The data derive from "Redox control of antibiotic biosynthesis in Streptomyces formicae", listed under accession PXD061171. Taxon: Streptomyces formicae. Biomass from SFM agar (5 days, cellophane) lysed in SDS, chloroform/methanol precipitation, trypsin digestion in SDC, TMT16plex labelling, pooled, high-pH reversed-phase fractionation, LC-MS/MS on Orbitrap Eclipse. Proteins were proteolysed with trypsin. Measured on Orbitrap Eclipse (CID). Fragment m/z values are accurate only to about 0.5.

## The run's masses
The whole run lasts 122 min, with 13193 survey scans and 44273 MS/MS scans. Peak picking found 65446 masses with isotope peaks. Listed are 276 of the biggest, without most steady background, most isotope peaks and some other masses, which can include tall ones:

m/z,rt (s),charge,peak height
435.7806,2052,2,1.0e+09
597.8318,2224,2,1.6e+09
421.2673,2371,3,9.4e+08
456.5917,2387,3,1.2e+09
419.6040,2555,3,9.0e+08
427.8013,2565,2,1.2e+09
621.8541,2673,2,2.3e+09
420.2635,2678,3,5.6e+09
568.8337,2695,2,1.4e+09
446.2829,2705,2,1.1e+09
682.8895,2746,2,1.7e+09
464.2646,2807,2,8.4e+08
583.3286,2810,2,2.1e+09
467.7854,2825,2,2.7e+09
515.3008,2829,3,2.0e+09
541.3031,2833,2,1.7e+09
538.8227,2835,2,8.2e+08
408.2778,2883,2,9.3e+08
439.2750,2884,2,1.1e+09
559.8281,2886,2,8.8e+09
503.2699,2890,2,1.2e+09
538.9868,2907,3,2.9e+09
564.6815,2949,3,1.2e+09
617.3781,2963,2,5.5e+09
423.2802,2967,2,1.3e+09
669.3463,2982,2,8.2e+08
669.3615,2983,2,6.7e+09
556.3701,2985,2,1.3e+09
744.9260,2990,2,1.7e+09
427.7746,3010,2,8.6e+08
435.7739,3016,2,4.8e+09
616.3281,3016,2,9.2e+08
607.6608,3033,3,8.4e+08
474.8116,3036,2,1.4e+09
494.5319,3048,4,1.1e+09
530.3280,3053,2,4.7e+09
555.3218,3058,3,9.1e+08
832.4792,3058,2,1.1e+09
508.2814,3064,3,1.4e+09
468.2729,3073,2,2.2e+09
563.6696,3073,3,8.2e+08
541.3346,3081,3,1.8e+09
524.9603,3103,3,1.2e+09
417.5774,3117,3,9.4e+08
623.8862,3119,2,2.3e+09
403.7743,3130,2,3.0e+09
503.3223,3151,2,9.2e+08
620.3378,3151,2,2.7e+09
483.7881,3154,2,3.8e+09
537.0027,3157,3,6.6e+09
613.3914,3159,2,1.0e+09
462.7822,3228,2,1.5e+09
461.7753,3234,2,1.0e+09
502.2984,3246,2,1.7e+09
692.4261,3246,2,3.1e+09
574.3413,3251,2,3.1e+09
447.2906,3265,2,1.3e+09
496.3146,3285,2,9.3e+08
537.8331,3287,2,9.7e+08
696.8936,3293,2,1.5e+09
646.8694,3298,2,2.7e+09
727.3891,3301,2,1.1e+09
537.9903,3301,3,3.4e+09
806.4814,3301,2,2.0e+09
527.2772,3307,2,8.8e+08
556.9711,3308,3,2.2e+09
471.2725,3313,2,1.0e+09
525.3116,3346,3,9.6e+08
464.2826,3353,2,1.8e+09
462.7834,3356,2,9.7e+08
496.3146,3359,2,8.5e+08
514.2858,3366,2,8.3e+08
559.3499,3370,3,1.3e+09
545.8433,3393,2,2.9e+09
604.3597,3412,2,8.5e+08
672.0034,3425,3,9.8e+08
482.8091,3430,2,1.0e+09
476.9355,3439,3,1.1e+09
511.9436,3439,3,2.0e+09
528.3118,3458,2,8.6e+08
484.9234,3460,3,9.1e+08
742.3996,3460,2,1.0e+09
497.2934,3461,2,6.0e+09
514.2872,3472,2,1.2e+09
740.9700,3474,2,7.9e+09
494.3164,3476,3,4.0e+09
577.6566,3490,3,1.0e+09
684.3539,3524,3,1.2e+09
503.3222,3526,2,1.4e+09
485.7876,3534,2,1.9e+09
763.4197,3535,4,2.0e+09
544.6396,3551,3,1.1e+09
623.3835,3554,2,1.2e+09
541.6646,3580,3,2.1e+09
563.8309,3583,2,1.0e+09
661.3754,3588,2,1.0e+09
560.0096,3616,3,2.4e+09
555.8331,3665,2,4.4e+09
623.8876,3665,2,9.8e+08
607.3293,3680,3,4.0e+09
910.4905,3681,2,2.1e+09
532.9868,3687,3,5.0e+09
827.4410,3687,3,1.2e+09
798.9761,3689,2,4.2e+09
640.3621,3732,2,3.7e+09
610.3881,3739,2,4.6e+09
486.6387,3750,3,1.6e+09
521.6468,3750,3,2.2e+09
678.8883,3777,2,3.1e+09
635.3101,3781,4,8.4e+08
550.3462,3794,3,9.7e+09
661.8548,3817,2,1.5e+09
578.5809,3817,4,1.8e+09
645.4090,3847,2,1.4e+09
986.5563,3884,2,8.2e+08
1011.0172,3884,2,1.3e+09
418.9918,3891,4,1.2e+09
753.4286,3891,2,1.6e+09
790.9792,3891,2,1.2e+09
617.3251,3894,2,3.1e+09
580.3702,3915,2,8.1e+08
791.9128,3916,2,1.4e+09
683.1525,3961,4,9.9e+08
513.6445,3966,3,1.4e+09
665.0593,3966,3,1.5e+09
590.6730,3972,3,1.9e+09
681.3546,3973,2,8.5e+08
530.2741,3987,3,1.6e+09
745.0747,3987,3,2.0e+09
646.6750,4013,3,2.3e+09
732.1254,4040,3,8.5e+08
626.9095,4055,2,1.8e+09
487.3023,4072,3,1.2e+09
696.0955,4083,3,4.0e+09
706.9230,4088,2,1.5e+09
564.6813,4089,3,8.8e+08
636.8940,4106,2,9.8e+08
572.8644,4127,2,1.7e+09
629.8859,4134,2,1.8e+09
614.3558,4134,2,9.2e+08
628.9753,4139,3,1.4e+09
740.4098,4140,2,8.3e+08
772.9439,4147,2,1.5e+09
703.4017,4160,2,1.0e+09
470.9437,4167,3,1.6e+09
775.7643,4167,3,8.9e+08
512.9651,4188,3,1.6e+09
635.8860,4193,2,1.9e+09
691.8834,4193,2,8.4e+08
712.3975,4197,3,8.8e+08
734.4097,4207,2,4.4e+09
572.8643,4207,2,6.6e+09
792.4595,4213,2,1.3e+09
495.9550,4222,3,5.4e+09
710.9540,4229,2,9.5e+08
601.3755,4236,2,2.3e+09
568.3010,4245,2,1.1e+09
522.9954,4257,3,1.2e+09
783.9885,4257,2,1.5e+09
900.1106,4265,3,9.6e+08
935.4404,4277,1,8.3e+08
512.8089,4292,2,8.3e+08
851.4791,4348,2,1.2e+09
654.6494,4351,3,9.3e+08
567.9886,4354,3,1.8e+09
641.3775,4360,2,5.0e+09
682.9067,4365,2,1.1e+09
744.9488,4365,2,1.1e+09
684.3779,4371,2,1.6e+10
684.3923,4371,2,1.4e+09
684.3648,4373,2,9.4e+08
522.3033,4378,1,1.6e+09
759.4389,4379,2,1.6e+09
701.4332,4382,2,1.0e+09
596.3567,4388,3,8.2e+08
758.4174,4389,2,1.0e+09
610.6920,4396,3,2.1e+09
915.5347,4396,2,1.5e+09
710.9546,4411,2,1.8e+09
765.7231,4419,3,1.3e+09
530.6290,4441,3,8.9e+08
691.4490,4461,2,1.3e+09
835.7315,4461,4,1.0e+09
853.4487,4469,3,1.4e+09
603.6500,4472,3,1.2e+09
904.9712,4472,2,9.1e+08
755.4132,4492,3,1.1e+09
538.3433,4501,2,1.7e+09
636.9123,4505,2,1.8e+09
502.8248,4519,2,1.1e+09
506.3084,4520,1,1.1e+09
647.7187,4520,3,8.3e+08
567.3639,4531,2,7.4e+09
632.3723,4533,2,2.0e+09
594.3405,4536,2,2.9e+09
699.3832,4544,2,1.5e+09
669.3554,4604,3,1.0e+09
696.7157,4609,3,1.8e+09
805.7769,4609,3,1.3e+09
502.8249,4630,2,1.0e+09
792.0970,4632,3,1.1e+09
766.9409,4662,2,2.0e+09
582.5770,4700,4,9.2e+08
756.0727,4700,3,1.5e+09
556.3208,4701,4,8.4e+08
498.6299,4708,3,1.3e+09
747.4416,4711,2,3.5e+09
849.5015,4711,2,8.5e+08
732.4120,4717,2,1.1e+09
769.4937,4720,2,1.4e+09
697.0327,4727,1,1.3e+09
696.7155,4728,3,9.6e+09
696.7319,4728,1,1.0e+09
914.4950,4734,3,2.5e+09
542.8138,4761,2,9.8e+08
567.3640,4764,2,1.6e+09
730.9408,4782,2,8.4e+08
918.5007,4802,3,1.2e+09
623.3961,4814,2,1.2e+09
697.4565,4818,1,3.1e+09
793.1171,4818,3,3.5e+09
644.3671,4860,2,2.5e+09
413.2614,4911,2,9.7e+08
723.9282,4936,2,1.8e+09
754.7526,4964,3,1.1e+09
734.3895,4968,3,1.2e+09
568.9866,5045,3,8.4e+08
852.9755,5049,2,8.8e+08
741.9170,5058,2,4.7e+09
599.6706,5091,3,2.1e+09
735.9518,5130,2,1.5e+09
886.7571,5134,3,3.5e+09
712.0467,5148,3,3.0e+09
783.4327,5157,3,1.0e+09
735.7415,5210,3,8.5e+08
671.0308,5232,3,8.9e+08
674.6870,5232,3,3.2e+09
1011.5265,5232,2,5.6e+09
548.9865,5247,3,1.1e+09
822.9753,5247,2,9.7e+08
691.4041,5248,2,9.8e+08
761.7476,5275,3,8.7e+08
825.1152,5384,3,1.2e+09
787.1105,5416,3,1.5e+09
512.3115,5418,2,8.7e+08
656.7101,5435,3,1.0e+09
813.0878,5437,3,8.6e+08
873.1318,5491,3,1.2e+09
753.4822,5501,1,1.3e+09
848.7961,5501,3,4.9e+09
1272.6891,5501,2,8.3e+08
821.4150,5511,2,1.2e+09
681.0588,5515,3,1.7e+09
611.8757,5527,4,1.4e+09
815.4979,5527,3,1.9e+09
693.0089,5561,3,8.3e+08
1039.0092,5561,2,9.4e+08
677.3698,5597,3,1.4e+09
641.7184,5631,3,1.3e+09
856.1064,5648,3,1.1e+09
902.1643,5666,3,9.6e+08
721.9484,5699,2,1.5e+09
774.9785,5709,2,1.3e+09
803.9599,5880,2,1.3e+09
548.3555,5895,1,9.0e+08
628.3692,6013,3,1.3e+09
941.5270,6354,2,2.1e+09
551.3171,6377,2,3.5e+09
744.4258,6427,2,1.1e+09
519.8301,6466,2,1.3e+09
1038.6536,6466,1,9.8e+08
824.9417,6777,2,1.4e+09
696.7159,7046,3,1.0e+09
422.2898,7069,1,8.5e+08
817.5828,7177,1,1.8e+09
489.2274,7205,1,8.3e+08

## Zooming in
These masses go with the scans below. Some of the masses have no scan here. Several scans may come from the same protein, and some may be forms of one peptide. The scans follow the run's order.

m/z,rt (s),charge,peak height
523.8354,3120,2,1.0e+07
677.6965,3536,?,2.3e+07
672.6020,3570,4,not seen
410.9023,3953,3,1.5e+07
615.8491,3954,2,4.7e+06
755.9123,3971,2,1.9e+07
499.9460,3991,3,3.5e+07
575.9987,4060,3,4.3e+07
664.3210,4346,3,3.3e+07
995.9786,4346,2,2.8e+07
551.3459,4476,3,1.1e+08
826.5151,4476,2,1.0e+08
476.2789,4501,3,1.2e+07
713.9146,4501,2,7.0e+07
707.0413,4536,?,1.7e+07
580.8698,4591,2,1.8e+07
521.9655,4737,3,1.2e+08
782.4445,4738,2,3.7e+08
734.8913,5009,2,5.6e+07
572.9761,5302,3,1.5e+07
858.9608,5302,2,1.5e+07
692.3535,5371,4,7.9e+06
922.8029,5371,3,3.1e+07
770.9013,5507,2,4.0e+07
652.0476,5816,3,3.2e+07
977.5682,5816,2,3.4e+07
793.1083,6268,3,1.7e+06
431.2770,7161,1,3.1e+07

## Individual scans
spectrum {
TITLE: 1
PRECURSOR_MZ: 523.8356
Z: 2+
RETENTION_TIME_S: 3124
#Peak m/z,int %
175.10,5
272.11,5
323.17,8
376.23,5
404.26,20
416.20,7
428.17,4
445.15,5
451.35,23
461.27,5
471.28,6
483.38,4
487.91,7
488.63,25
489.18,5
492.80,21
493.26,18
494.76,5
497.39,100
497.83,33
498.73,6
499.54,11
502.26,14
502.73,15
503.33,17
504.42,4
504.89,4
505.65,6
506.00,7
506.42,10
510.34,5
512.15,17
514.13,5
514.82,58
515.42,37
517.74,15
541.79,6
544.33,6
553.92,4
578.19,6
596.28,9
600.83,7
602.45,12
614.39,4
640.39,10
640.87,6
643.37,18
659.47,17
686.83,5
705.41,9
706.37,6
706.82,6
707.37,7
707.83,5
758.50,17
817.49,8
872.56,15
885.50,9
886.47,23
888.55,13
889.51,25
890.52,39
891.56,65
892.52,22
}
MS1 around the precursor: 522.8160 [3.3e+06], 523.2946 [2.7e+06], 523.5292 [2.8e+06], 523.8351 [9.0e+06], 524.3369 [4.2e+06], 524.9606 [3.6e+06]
Peak assignments:
514.82,parent-H2O^2
404.26,b1
643.37,y6
758.50,b5
659.47,b4
503.33,b2
872.56,b6
602.45,b3
544.33,y5
376.23,a1
272.11,y2-NH3
445.15,y4
175.10,y1
504.42,b2 iso1
428.17,y4-NH3
Peptide call: [TMTpro]-VVVGVNR
Conf.: 98%

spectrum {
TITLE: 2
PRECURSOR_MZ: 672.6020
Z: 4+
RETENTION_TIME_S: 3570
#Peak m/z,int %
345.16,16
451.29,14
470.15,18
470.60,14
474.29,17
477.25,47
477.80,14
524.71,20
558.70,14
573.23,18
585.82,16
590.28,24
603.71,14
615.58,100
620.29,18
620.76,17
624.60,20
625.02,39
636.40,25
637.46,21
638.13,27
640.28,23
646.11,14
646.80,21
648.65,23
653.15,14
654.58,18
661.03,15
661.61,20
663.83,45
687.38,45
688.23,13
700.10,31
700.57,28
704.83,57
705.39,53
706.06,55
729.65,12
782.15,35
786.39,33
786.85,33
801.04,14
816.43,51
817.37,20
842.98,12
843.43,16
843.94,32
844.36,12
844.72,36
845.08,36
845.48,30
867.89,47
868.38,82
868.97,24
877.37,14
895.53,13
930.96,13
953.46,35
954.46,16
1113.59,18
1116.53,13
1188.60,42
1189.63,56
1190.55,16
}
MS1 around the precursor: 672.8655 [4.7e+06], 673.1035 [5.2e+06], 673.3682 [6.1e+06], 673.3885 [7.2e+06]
Peak assignments:
868.38,b12^2
704.83,b10^2
816.43,y7
477.25,y8^2
687.38,y6
625.02,b13^3
953.46,y8
786.85,b11^2
638.13,y15^3
636.40,b9^2
590.28,b3
640.28,y10^2
817.37,y7 iso1
573.23,y5
474.29,y4
954.46,y8 iso1
345.16,y3
801.04,b18^3
470.60,b10^3
688.23,y6 iso1
1116.53,y9
Peptide call: [TMTpro]-VGESVERPLHYYHENVEGLR
Conf.: 99%

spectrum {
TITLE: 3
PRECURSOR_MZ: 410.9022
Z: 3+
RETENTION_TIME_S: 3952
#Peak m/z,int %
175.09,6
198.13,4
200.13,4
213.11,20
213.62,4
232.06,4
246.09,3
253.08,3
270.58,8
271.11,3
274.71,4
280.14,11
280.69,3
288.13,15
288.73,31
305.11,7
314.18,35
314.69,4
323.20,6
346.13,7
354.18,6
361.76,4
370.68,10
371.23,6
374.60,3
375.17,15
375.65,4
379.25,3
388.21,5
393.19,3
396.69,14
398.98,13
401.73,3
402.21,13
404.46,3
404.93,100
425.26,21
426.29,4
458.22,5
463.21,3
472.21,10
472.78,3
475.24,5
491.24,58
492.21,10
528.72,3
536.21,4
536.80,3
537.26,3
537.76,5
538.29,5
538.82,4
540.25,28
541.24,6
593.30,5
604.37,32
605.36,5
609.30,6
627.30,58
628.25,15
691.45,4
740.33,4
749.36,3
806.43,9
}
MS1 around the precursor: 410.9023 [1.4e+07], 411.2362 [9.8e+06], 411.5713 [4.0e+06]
Peak assignments:
404.93,parent-H2O^3
627.30,y5
491.24,b1
314.18,y5^2
604.37,b2
540.25,y4
425.26,y3
213.11,y3^2
288.13,y2
628.25,y5 iso1
370.68,y6^2
492.21,b1 iso1
472.21,b5^2
806.43,b4
270.58,y4^2
541.24,y4 iso1
175.09,y1
605.36,b2 iso1
426.29,y3 iso1
691.45,b3
740.33,y6
Peptide call: [TMTpro]-WLSDHLR
Conf.: 99%

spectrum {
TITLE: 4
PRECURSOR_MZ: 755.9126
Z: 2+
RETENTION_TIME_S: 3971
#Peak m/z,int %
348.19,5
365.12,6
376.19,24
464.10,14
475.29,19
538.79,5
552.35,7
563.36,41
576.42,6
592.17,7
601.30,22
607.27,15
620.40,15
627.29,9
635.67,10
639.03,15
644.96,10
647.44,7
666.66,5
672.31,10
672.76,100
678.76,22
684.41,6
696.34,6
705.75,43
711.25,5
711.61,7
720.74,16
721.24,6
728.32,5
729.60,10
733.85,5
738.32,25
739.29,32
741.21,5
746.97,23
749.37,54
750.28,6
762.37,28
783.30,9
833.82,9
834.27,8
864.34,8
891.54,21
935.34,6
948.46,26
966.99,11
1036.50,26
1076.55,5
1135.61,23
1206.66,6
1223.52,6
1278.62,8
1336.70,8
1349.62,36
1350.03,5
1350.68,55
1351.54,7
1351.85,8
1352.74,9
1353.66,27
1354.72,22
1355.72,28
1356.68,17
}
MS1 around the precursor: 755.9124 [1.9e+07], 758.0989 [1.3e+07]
Peak assignments:
749.37,y7
563.36,y5
762.37,b5
1036.50,y10
948.46,b7
376.19,b1
1135.61,y11
746.97,parent-H2O^2
475.29,b2
864.34,y8
1336.70,b11
647.44,b4
1223.52,b10
935.34,y9
576.42,b3
750.28,y7 iso1
348.19,a1
1076.55,b9
Peptide call: [TMTpro]-AVTADGEAGFLR
Conf.: 99%

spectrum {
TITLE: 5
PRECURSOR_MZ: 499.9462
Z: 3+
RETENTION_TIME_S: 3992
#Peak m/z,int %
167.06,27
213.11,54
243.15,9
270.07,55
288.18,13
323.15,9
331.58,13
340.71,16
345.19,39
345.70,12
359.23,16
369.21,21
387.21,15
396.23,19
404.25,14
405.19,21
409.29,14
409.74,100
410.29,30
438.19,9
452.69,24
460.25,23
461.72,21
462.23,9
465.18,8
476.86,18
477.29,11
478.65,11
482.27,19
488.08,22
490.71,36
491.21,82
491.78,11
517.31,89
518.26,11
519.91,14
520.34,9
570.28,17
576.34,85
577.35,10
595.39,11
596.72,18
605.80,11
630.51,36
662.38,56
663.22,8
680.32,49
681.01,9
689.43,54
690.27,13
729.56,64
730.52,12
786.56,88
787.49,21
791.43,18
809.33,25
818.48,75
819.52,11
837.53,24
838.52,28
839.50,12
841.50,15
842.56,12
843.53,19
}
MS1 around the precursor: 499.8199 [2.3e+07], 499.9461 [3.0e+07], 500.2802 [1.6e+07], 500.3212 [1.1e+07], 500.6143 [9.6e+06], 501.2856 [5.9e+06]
Peak assignments:
409.74,b5^2
517.31,y5
576.34,b3
491.21,b6^2
818.48,b5
662.38,b10^2
689.43,b4
680.32,y6
809.33,y7
460.25,y4
405.19,y7^2
461.72,y8^2
570.28,b8^2
359.23,y3
340.71,y6^2
519.91,b7^2
690.27,b4 iso1
288.18,y2
605.80,b9^2
477.29,b2
819.52,b5 iso1
518.26,y5 iso1
577.35,b3 iso1
Peptide call: [TMTpro]-DGVIEYGTALR
Conf.: 99%

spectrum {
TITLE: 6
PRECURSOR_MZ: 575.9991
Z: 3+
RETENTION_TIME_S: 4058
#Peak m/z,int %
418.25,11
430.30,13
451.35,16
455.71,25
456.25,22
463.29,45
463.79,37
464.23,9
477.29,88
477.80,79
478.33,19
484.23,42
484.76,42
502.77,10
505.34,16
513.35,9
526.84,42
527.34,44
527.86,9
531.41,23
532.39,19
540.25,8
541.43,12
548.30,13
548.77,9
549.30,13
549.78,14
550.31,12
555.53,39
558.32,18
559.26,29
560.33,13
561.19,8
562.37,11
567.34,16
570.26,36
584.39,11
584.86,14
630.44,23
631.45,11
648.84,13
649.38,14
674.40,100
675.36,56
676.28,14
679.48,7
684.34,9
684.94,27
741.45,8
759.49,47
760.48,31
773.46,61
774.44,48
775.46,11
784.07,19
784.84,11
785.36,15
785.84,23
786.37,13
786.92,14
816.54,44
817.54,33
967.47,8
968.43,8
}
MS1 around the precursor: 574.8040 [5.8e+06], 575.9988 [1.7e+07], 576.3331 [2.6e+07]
Peak assignments:
674.40,y6
477.29,b6^2
773.46,y7
675.36,y6 iso1
759.49,b4
816.54,b5
526.84,b7^2
484.23,y9^2
570.26,parent-H2O^3
559.26,y5
455.71,y8^2
531.41,b2
630.44,b3
560.33,y5 iso1
430.30,y4
648.84,b9^2
584.39,b8^2
631.45,b3 iso1
418.25,b1
684.34,b10^2
513.35,b2-H2O
548.77,y10^2
967.47,y9
Peptide call: [TMTpro]-LLVEGHVDEAIAR
Conf.: 99%

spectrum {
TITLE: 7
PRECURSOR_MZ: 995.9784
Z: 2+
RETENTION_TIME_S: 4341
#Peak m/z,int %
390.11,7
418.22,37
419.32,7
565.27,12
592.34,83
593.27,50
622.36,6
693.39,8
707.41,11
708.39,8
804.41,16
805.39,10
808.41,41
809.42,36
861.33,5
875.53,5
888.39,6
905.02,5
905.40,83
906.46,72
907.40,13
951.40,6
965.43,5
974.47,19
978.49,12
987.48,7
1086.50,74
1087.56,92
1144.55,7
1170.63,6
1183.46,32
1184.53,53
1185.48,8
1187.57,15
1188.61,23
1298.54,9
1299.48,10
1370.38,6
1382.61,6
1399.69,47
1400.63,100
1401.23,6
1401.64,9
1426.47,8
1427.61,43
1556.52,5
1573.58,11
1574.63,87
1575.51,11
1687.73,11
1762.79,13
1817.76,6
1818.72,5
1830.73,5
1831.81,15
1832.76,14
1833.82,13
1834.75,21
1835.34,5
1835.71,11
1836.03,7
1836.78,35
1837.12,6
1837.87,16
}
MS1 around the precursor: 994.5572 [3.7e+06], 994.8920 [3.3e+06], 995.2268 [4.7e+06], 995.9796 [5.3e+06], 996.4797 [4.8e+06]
Peak assignments:
905.40,y8
592.34,y5
1086.50,b7
1399.69,b10
808.41,b5
418.22,b1
1183.46,y10
804.41,y7
1187.57,b8
565.27,b2
707.41,y6
1573.58,y14
805.39,y7 iso1
1298.54,y11
693.39,b4
1426.47,y13
419.32,b1 iso1
1382.61,b10-NH3
622.36,b3
1170.63,b8-NH3
888.39,y8-NH3
1556.52,y14-NH3
Peptide call: [TMTpro]-IFGADYDTPDGTC[Carbamidomethyl]VR
Conf.: 99%

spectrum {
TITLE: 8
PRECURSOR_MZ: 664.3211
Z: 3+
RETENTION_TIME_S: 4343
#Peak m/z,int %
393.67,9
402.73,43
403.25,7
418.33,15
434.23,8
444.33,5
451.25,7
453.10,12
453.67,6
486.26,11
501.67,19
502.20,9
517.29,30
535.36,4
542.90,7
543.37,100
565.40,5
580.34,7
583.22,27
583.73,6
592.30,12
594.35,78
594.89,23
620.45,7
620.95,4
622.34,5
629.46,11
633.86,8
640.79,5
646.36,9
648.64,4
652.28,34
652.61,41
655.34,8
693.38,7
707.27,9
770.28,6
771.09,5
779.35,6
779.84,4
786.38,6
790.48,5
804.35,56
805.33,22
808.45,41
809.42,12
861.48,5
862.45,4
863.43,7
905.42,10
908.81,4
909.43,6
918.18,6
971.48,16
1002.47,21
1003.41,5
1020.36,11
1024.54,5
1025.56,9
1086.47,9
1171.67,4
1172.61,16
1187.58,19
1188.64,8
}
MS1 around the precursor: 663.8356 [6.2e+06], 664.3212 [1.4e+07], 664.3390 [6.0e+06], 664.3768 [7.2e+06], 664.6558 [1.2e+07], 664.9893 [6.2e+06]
Same neutral mass as scan 7, in a different charge state and at about the same time. The peaks in common include scan 7's b4, b5, b7, b8, y5, y6, y7 and y8.
Peak assignments:
594.35,a3 or b8^2
804.35,y7
402.73,y7^2
808.45,b5
517.29,y4-H2O
583.22,y10-H2O^2
805.33,y7 iso1
1002.47,y9-H2O
501.67,y9-H2O^2
1187.58,b8
971.48,b6
418.33,b1
809.42,b5 iso1
592.30,y5
453.10,y8^2
1020.36,y9
905.42,y8
1086.47,b7
393.67,y7-H2O^2
707.27,y6
434.23,y3
1188.64,b8 iso1
633.86,b9-H2O^2
693.38,b4
786.38,y7-H2O
622.34,b3
640.79,y11-H2O^2
565.40,b2
790.48,b5-H2O
535.36,y4
Peptide call: [TMTpro]-IFGADYDTPDGTC[Carbamidomethyl]VR
Conf.: 99%

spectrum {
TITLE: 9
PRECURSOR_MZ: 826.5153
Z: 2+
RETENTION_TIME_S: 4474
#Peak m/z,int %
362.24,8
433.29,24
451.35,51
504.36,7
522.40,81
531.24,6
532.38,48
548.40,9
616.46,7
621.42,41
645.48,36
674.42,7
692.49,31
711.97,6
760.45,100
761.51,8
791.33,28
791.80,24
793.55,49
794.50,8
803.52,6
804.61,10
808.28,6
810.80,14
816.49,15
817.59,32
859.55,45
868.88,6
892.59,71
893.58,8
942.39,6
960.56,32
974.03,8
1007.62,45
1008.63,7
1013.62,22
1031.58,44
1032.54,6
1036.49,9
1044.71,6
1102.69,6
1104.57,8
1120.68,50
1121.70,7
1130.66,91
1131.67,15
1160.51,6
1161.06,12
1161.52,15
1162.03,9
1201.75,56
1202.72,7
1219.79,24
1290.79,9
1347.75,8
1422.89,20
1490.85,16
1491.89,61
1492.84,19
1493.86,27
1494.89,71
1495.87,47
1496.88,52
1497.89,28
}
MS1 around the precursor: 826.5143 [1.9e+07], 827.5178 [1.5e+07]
Peak assignments:
760.45,b5
1130.66,b9
522.40,y2
892.59,y6
1201.75,b10
451.35,y1
1120.68,y8
793.55,y5
532.38,b3
859.55,b6
1007.62,y7
1031.58,b8
621.42,y3
645.48,b4
960.56,b7
817.59,parent-H2O^2
692.49,y4
433.29,b2
1219.79,y9
1013.62,b8-H2O
1131.67,b9 iso1
1290.79,y10
893.58,y6 iso1
794.50,y5 iso1
362.24,b1
761.51,b5 iso1
1121.70,y8 iso1
674.42,y4-H2O
1008.63,y7 iso1
1032.54,b8 iso1
Peptide call: [TMTpro]-GAVLDVTAVAK[TMTpro]
Conf.: 99%

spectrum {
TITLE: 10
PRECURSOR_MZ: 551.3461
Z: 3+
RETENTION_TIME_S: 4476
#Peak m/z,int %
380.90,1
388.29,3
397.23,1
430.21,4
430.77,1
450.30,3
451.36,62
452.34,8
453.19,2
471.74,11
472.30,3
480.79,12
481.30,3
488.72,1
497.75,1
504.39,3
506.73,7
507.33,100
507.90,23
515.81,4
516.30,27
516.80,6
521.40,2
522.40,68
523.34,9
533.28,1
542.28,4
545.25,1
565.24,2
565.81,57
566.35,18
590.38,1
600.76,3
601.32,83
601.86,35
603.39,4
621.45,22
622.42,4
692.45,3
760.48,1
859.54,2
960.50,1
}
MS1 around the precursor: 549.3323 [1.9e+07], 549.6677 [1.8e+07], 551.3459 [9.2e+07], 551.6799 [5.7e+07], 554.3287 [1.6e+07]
Same neutral mass as scan 9, in a different charge state and at about the same time. Recurring here: that scan's b5, b6, y1, y2, y3 and y4.
Peak assignments:
507.33,b8-H2O^2
601.32,b10^2
522.40,y2
451.36,y1
565.81,b9^2
516.30,b8^2
621.45,y3
480.79,b7^2
471.74,b7-H2O^2
523.34,y2 iso1
452.34,y1 iso1
622.42,y3 iso1
430.21,b6^2
603.39,y3-H2O
388.29,y5-H2O^2
692.45,y4
859.54,b6
760.48,b5
Peptide call: [TMTpro]-GAVLDVTAVAK[TMTpro]
Conf.: 99%

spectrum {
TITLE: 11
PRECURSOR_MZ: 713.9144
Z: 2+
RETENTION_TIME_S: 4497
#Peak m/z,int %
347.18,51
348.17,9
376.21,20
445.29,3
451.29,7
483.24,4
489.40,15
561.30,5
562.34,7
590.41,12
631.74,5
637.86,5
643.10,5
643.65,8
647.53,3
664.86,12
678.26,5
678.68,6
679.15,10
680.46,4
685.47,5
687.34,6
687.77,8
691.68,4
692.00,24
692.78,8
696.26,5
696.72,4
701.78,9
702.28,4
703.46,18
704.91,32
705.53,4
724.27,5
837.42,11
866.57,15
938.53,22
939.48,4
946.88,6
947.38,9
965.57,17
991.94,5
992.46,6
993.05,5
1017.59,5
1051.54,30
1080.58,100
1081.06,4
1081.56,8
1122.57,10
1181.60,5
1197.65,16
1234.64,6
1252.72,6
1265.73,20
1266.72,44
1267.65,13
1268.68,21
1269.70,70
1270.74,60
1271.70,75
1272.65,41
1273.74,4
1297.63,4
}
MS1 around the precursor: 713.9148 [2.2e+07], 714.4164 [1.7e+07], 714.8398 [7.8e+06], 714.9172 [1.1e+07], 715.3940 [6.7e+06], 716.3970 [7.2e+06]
Peak assignments:
1080.58,b7
347.18,y3
704.91,parent-H2O^2
1051.54,y9
938.53,y8
376.21,b1
703.46,b4
965.57,b6
866.57,b5
489.40,b2
590.41,b3
837.42,y7
562.34,a3
1252.72,b9
1234.64,b9-H2O
685.47,b4-H2O
561.30,y5
1181.60,b8
724.27,y6
939.48,y8 iso1
Peptide call: [TMTpro]-ALTLYVDTAR
Conf.: 99%

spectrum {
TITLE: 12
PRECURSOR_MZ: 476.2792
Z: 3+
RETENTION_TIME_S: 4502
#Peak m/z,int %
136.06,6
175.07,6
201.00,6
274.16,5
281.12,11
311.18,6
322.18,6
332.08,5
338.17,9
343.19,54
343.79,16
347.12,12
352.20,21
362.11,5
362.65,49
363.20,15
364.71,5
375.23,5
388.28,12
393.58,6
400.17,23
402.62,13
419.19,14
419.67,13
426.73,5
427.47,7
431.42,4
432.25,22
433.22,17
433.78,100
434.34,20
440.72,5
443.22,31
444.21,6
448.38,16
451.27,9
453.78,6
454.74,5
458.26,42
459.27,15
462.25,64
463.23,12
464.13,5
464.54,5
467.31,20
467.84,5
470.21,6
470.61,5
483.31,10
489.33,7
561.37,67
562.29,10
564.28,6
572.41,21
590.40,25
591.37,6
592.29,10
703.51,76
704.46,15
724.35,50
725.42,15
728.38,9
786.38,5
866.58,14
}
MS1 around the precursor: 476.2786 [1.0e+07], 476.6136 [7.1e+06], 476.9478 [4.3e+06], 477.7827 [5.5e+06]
Same neutral mass as scan 11, at another charge and at about the same time. Recurring here: that scan's b2, b3, b4, b5, y3, y5 and y6.
Peak assignments:
433.78,b5^2
703.51,b4
561.37,y5
462.25,y4
724.35,y6
362.65,y6^2
590.40,b3
572.41,b3-H2O
704.46,b4 iso1
725.42,y6 iso1
866.58,b5
419.19,y7^2
347.12,y3
463.23,y4 iso1
281.12,y5^2
483.31,b6^2
562.29,y5 iso1
489.33,b2
136.06,immonium Y
175.07,y1
Peptide call: [TMTpro]-ALTLYVDTAR
Conf.: 99%

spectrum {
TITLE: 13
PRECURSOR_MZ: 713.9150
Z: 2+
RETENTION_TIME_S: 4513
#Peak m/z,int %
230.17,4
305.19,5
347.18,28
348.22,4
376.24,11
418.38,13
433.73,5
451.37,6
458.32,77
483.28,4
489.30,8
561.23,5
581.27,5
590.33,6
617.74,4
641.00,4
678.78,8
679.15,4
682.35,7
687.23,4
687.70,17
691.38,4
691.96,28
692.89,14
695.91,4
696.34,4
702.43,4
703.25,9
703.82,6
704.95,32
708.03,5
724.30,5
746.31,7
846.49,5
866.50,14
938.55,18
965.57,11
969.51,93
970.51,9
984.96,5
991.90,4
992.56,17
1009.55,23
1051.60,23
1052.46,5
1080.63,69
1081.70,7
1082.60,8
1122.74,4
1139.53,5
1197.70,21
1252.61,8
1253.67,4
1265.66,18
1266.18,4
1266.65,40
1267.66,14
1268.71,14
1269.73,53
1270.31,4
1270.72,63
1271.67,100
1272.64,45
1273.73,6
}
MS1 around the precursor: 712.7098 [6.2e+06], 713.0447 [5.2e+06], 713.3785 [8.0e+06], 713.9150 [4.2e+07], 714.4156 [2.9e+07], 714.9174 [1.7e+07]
Same neutral mass as scan 12, at another charge and at about the same time. Shared peaks include that scan's b2, b3, b5, y3, y5 and y6.
Peak assignments:
1080.63,b7
704.95,parent-H2O^2
347.18,y3
1051.60,y9
938.55,y8
866.50,b5
376.24,b1
965.57,b6
489.30,b2
1252.61,b9
1081.70,b7 iso1
590.33,b3
724.30,y6
1052.46,y9 iso1
561.23,y5
1253.67,b9 iso1
Peptide call: [TMTpro]-ALTLYVDTAR
Conf.: 99%

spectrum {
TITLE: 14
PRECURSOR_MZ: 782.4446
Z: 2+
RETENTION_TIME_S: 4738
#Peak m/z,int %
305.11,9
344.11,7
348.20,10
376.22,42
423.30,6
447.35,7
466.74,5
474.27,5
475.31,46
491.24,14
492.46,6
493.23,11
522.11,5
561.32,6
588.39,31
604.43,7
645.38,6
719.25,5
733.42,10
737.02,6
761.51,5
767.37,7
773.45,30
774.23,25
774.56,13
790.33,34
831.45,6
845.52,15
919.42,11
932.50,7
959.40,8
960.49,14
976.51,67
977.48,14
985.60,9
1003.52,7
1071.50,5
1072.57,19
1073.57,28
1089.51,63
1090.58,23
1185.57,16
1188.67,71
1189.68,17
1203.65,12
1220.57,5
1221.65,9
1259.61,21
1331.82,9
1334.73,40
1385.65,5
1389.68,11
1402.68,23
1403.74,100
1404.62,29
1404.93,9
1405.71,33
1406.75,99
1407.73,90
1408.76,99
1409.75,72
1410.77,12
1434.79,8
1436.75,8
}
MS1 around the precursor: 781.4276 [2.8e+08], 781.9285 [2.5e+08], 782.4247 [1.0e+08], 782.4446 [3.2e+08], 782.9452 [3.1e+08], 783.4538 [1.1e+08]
Peak assignments:
1188.67,y11
976.51,y9
1089.51,y10
475.31,b2
376.22,b1
790.33,y7
588.39,b3
773.45,parent-H2O^2
1072.57,b9-H2O or y10-NH3
1189.68,y11 iso1
1185.57,b10-H2O
845.52,b6
977.48,y9 iso1
1203.65,b10
1389.68,b11
919.42,y8
348.20,a1
985.60,b8-H2O
959.40,y9-NH3
932.50,b7
447.35,a2
344.11,y2-NH3
1003.52,b8
645.38,b4
561.32,y4
474.27,y3
1071.50,y10-H2O
719.25,y6
Peptide call: [TMTpro]-AVIGEASASLWR
Conf.: 99%

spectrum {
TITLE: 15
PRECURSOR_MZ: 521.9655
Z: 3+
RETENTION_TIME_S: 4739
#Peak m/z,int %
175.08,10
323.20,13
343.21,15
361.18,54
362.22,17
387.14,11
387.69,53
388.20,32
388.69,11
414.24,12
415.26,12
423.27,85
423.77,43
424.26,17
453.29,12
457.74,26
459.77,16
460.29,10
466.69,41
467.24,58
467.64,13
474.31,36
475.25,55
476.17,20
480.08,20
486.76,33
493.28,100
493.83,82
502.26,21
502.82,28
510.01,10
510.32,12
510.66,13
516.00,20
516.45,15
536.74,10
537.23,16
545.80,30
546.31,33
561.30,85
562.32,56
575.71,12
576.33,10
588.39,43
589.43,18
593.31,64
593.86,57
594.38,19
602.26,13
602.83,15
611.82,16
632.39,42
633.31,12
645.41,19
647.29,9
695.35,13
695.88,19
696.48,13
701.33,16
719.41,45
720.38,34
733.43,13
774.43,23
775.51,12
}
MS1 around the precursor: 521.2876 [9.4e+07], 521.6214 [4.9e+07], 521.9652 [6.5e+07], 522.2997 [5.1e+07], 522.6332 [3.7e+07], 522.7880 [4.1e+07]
Same neutral mass as scan 14, at another charge and at about the same time. Shared peaks include scan 14's b2, b3, b4, y3, y4 and y6.
Peak assignments:
493.28,b8-H2O^2
561.30,y4
423.27,b6^2
593.31,b10-H2O^2
467.24,b7^2
475.25,b2
361.18,y2
719.41,y6
588.39,b3
632.39,y5
474.31,y3
774.43,b5
502.26,b8^2
476.17,b2 iso1
516.00,parent-H2O^3
645.41,b4
589.43,b3 iso1
362.22,y2 iso1
343.21,y2-H2O
602.26,b10^2
695.35,b11^2
633.31,y5 iso1
775.51,b5 iso1
460.29,y8^2
175.08,y1
Peptide call: [TMTpro]-AVIGEASASLWR
Conf.: 99%

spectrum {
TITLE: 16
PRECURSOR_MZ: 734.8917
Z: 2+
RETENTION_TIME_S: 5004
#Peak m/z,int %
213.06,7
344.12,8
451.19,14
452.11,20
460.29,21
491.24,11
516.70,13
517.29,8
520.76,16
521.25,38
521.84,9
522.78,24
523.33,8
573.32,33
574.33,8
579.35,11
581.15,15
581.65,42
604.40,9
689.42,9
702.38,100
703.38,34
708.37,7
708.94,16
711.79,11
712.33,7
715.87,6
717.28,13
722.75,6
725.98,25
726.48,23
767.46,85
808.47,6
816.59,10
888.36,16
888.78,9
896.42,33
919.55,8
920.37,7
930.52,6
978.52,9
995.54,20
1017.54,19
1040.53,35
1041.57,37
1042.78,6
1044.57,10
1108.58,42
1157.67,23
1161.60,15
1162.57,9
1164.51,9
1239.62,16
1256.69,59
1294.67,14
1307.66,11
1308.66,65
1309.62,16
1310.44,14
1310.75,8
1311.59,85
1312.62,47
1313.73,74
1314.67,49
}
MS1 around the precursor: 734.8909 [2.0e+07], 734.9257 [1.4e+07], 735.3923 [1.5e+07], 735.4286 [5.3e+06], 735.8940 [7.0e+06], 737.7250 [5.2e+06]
Peak assignments:
702.38,y5
767.46,b4
1108.58,b7
703.38,y5 iso1
573.32,y4
896.42,b5
725.98,parent-H2O^2
995.54,b6
1017.54,y8
888.36,y7
1294.67,b8
574.33,y4 iso1
344.12,y2-NH3
Peptide call: [TMTpro]-FEADEVLWR
Conf.: 99%

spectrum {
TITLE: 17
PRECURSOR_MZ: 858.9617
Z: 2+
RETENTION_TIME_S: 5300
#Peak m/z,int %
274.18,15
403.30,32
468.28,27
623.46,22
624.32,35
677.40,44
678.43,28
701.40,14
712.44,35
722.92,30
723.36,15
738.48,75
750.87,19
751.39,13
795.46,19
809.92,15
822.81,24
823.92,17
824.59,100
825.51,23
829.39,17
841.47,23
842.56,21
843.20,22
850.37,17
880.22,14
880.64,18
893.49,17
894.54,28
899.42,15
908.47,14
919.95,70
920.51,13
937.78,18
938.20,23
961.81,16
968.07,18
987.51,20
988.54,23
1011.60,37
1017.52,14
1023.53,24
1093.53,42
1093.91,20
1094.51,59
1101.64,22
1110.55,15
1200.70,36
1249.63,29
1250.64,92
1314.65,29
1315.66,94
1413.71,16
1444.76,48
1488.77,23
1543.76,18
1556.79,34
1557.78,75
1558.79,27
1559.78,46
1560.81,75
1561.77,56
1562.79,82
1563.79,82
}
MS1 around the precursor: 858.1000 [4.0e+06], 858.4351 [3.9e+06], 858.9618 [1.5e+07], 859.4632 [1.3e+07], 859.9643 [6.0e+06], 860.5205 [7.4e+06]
Peak assignments:
824.59,b5
677.40,b4-H2O
1093.53,y9
624.32,b3
403.30,y3
1249.63,y11
1314.65,b9
468.28,b1
825.51,b5 iso1
987.51,b6
893.49,y7
274.18,y2
Peptide call: [TMTpro]-YGVAEYLVDEVR
Conf.: 99%

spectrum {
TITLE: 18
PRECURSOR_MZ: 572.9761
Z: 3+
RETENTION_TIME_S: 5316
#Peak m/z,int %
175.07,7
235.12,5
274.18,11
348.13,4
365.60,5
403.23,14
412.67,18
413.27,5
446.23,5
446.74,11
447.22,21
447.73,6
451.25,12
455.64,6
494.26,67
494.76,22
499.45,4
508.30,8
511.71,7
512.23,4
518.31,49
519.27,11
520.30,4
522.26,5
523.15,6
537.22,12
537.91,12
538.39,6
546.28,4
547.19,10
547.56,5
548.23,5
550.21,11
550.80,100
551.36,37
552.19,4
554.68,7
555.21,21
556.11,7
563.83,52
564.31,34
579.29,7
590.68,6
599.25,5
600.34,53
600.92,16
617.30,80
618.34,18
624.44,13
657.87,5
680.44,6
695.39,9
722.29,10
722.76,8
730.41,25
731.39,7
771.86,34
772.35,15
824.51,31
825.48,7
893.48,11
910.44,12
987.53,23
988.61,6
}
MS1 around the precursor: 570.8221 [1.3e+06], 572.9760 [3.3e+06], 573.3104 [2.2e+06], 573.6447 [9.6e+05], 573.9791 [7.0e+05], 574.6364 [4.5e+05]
Same neutral mass as scan 17, in a different charge state and at about the same time. Shared peaks include scan 17's b3, b5, b6, y2, y3 and y7.
Peak assignments:
550.80,b7^2
617.30,y5
494.26,b6^2
600.34,b8^2
518.31,y4
771.86,b11^2
824.51,b5
730.41,y6
987.53,b6
447.22,y7^2
618.34,y5 iso1
403.23,y3
624.44,b3
519.27,y4 iso1
274.18,y2
893.48,y7
722.29,b10^2
547.19,y9^2
695.39,b4
825.48,b5 iso1
511.71,y8^2
175.07,y1
731.39,y6 iso1
988.61,b6 iso1
599.25,y5-H2O
657.87,b9^2
Peptide call: [TMTpro]-YGVAEYLVDEVR
Conf.: 99%

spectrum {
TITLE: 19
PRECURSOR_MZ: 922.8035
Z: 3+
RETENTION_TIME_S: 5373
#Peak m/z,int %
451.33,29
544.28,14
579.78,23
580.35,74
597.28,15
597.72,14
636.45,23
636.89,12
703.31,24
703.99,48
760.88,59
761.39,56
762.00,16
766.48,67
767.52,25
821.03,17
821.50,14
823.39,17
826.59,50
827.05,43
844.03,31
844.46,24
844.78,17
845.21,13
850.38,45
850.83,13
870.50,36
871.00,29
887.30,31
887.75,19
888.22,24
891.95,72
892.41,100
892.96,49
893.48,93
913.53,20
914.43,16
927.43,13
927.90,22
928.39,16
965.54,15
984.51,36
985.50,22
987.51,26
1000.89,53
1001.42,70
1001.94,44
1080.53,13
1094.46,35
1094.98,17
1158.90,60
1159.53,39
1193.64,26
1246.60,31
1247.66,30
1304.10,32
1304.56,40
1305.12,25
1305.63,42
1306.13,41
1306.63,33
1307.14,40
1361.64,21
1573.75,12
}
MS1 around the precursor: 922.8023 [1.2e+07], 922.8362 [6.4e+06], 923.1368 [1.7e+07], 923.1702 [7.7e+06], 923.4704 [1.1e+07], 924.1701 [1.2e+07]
Peak assignments:
892.41,b12^2
580.35,y2
1001.42,b14^2
766.48,y3
1158.90,b16^2
760.88,b10^2
850.38,b4
984.51,y5
1094.46,b15^2
1246.60,y7
1247.66,y7 iso1
451.33,y1
1193.64,b7
767.52,y3 iso1
703.31,b9^2 or b3-H2O
985.50,y5 iso1
927.90,b13^2
1361.64,y8
913.53,y4
597.28,b7^2
636.89,b8-H2O^2
1573.75,y10
Peptide call: [TMTpro]-YRPELTEPDDFDAFWEK[TMTpro]
Conf.: 99%

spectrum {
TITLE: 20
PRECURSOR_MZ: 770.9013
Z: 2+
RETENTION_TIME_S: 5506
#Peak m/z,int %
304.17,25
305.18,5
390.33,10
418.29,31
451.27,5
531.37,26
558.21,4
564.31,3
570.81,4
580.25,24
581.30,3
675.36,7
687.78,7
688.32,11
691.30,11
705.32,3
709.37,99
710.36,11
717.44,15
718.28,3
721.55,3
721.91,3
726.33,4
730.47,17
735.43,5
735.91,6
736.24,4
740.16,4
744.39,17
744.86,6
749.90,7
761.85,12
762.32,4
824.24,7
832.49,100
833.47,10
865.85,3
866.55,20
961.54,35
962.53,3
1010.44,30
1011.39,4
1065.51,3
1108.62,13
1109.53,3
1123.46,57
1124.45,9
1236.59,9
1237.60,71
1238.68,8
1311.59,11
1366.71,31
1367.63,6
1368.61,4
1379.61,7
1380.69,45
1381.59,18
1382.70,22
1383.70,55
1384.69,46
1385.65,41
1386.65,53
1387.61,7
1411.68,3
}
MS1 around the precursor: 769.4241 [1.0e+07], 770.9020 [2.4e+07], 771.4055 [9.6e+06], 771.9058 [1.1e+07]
Peak assignments:
832.49,b4
709.37,y5
1237.60,b7
1123.46,y8
961.54,b5
1366.71,b8
418.29,b1
1010.44,y7
531.37,b2
304.17,y2
580.25,y4
717.44,b3
1108.62,b6
761.85,parent-H2O^2
691.30,y5-H2O
710.36,y5 iso1
833.47,b4 iso1
390.33,a1
1124.45,y8 iso1
1238.68,b7 iso1
824.24,y6
1367.63,b8 iso1
1011.39,y7 iso1
1109.53,b6 iso1
718.28,b3 iso1
962.53,b5 iso1
581.30,y4 iso1
Peptide call: [TMTpro]-LLWDEFEER
Conf.: 99%

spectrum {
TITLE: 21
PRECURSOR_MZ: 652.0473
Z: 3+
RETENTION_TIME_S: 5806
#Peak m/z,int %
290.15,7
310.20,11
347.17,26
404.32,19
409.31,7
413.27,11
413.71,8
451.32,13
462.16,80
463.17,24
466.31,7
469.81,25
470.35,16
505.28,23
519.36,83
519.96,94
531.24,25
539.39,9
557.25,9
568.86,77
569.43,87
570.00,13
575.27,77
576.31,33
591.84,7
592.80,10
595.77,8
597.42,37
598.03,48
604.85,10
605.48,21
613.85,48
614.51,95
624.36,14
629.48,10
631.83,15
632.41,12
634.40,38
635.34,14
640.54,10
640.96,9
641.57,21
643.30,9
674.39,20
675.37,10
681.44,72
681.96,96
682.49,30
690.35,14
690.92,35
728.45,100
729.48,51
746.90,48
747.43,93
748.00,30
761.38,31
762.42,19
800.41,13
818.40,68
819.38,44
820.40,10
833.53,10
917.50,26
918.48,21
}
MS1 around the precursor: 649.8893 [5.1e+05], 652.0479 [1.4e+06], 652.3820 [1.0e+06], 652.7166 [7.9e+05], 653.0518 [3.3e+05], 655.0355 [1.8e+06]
Peak assignments:
728.45,b5
747.43,b13^2
519.36,b8^2
462.16,y4
568.86,b9^2
575.27,y5
681.44,b12-H2O^2
818.40,y8
729.48,b5 iso1
613.85,y12^2
819.38,y8 iso1
597.42,b10^2
690.92,b12^2
576.31,y5 iso1
761.38,y7
917.50,y9
347.17,y3
463.17,y4 iso1
674.39,y6
404.32,b1
762.42,y7 iso1
800.41,y8-H2O
675.37,y6 iso1
629.48,b4
640.96,b11^2
557.25,y5-H2O
290.15,y2
Peptide call: [TMTpro]-VPAGVPLVVGSVLDGDR
Conf.: 99%

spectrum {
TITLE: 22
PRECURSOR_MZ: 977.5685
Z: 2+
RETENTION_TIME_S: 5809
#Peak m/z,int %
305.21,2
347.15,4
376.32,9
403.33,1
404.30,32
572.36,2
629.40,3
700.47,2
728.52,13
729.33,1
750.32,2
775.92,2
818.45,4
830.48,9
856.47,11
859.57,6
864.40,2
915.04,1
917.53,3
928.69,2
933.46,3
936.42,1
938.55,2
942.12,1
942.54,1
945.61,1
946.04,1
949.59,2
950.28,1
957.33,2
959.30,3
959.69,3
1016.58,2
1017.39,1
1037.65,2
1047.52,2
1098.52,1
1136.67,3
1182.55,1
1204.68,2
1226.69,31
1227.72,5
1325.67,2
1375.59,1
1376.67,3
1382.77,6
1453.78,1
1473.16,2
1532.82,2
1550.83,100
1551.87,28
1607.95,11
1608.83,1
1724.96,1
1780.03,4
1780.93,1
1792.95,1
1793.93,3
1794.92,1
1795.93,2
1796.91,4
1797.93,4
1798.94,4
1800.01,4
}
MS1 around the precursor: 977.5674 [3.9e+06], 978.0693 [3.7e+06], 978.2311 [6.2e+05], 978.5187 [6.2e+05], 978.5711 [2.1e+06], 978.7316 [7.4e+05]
Same neutral mass as scan 21, at another charge and at about the same time. Shared peaks include that scan's b1, b4, b5, y3, y8 and y9.
Peak assignments:
1550.83,y16
404.30,b1
1226.69,y12
1551.87,y16 iso1
728.52,b5
1607.95,b14
376.32,a1
1382.77,y14
1227.72,y12 iso1
1780.03,b16
818.45,y8
347.15,y3
917.53,y9
629.40,b4
1136.67,b9
572.36,b3
1325.67,y13
700.47,a5
1532.82,y16-H2O
1037.65,b8
1608.83,b14 iso1
729.33,b5 iso1
1780.93,b16 iso1
Peptide call: [TMTpro]-VPAGVPLVVGSVLDGDR
Conf.: 99%

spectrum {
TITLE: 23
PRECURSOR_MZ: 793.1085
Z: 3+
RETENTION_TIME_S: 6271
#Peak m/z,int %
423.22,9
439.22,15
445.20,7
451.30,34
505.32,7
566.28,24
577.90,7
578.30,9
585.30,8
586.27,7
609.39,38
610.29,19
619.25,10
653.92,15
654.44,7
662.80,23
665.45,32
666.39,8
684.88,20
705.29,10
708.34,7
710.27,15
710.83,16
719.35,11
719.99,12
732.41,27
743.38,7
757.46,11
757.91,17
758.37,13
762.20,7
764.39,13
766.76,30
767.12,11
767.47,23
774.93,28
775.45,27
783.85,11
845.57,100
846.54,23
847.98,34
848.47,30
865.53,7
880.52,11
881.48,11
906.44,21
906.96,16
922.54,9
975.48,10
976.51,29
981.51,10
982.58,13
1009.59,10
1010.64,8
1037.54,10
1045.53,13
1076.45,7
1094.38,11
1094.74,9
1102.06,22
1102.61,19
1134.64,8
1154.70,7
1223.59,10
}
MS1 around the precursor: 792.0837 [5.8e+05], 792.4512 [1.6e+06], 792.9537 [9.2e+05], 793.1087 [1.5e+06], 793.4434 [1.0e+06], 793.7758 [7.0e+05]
Peak assignments:
845.57,b4
451.30,y3
847.98,b13-H2O^2
665.45,y5
766.76,y14^2
732.41,b3
566.28,y4
846.54,b4 iso1
1102.06,b17^2
764.39,y6
1045.53,b16^2
1037.54,y9
1223.59,y11
922.54,y8
666.39,y5 iso1
577.90,b7^2
865.53,y7
1154.70,b7
Peptide call: [TMTpro]-WQLIPLVEGDGTVVDYIR
Conf.: 99%

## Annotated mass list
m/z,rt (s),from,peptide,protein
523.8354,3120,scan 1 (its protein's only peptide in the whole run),[TMTpro]-VVVGVNR,Methylmalonyl-CoA mutase (A0A291QER1) (rests on one peptide)
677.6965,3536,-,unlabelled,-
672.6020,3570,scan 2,[TMTpro]-VGESVERPLHYYHENVEGLR,UDP-glucose 4-epimerase (A0A291Q8P1)
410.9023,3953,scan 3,[TMTpro]-WLSDHLR,Putative esterase (A0A291QL08)
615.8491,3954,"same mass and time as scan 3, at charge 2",[TMTpro]-WLSDHLR,Putative esterase (A0A291QL08)
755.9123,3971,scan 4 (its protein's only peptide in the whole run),[TMTpro]-AVTADGEAGFLR,Peptide synthetase (A0A291Q2E6) (rests on one peptide)
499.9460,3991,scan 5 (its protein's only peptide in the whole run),[TMTpro]-DGVIEYGTALR,LmbE family protein (A0A291Q247) (rests on one peptide)
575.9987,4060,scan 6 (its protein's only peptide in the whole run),[TMTpro]-LLVEGHVDEAIAR,Cys-tRNA(Pro) deacylase YbaK (A0A291QCF5) (rests on one peptide)
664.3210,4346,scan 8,[TMTpro]-IFGADYDTPDGTC[Carbamidomethyl]VR,UDP-glucose 4-epimerase (A0A291Q8P1)
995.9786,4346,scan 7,[TMTpro]-IFGADYDTPDGTC[Carbamidomethyl]VR,UDP-glucose 4-epimerase (A0A291Q8P1)
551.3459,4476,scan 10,[TMTpro]-GAVLDVTAVAK[TMTpro],Alanine racemase N-terminal domain-containing protein (A0A291QBW1)
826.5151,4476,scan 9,[TMTpro]-GAVLDVTAVAK[TMTpro],Alanine racemase N-terminal domain-containing protein (A0A291QBW1)
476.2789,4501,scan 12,[TMTpro]-ALTLYVDTAR,Alanine racemase N-terminal domain-containing protein (A0A291QBW1)
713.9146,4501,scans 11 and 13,[TMTpro]-ALTLYVDTAR,Alanine racemase N-terminal domain-containing protein (A0A291QBW1)
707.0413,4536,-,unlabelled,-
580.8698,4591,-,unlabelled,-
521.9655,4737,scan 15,[TMTpro]-AVIGEASASLWR,5'-deoxynucleotidase (A0A291Q990)
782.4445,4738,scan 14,[TMTpro]-AVIGEASASLWR,5'-deoxynucleotidase (A0A291Q990)
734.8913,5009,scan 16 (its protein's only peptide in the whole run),[TMTpro]-FEADEVLWR,Hydroxyurea phosphotransferase (A0A291QAS2) (rests on one peptide)
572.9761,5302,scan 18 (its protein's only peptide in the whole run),[TMTpro]-YGVAEYLVDEVR,Tat pathway signal sequence domain protein (A0A291Q935) (rests on one peptide)
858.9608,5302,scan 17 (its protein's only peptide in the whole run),[TMTpro]-YGVAEYLVDEVR,Tat pathway signal sequence domain protein (A0A291Q935) (rests on one peptide)
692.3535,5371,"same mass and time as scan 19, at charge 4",[TMTpro]-YRPELTEPDDFDAFWEK[TMTpro],Putative esterase (A0A291QL08)
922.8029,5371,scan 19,[TMTpro]-YRPELTEPDDFDAFWEK[TMTpro],Putative esterase (A0A291QL08)
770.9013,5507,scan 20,[TMTpro]-LLWDEFEER,5'-deoxynucleotidase (A0A291Q990)
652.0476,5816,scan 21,[TMTpro]-VPAGVPLVVGSVLDGDR,UDP-glucose 4-epimerase (A0A291Q8P1)
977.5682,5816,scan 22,[TMTpro]-VPAGVPLVVGSVLDGDR,UDP-glucose 4-epimerase (A0A291Q8P1)
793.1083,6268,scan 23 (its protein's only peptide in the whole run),[TMTpro]-WQLIPLVEGDGTVVDYIR,Low-specificity D-threonine aldolase (A0A291QFC8) (rests on one peptide)
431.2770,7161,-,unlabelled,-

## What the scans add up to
- Scans 2, 7, 8, 21 and 22: 3 peptides of UDP-glucose 4-epimerase (KY5_3152, A0A291Q8P1). These scans cover residues 41-57, 79-98 and 203-217 of its 327 residues.
- Scans 3 and 19: 2 peptides of Putative esterase (KY5_7363, A0A291QL08). These scans cover residues 14-30 and 319-325 of its 326 residues.
- Scans 9, 10, 11, 12 and 13: 2 peptides of Alanine racemase N-terminal domain-containing protein (KY5_4040, A0A291QBW1). These scans cover residues 2-11 and 220-230 of its 343 residues.
- Scans 14, 15 and 20: 2 peptides of 5'-deoxynucleotidase (KY5_3241, A0A291Q990). These scans cover residues 134-142 and 185-196 of its 218 residues.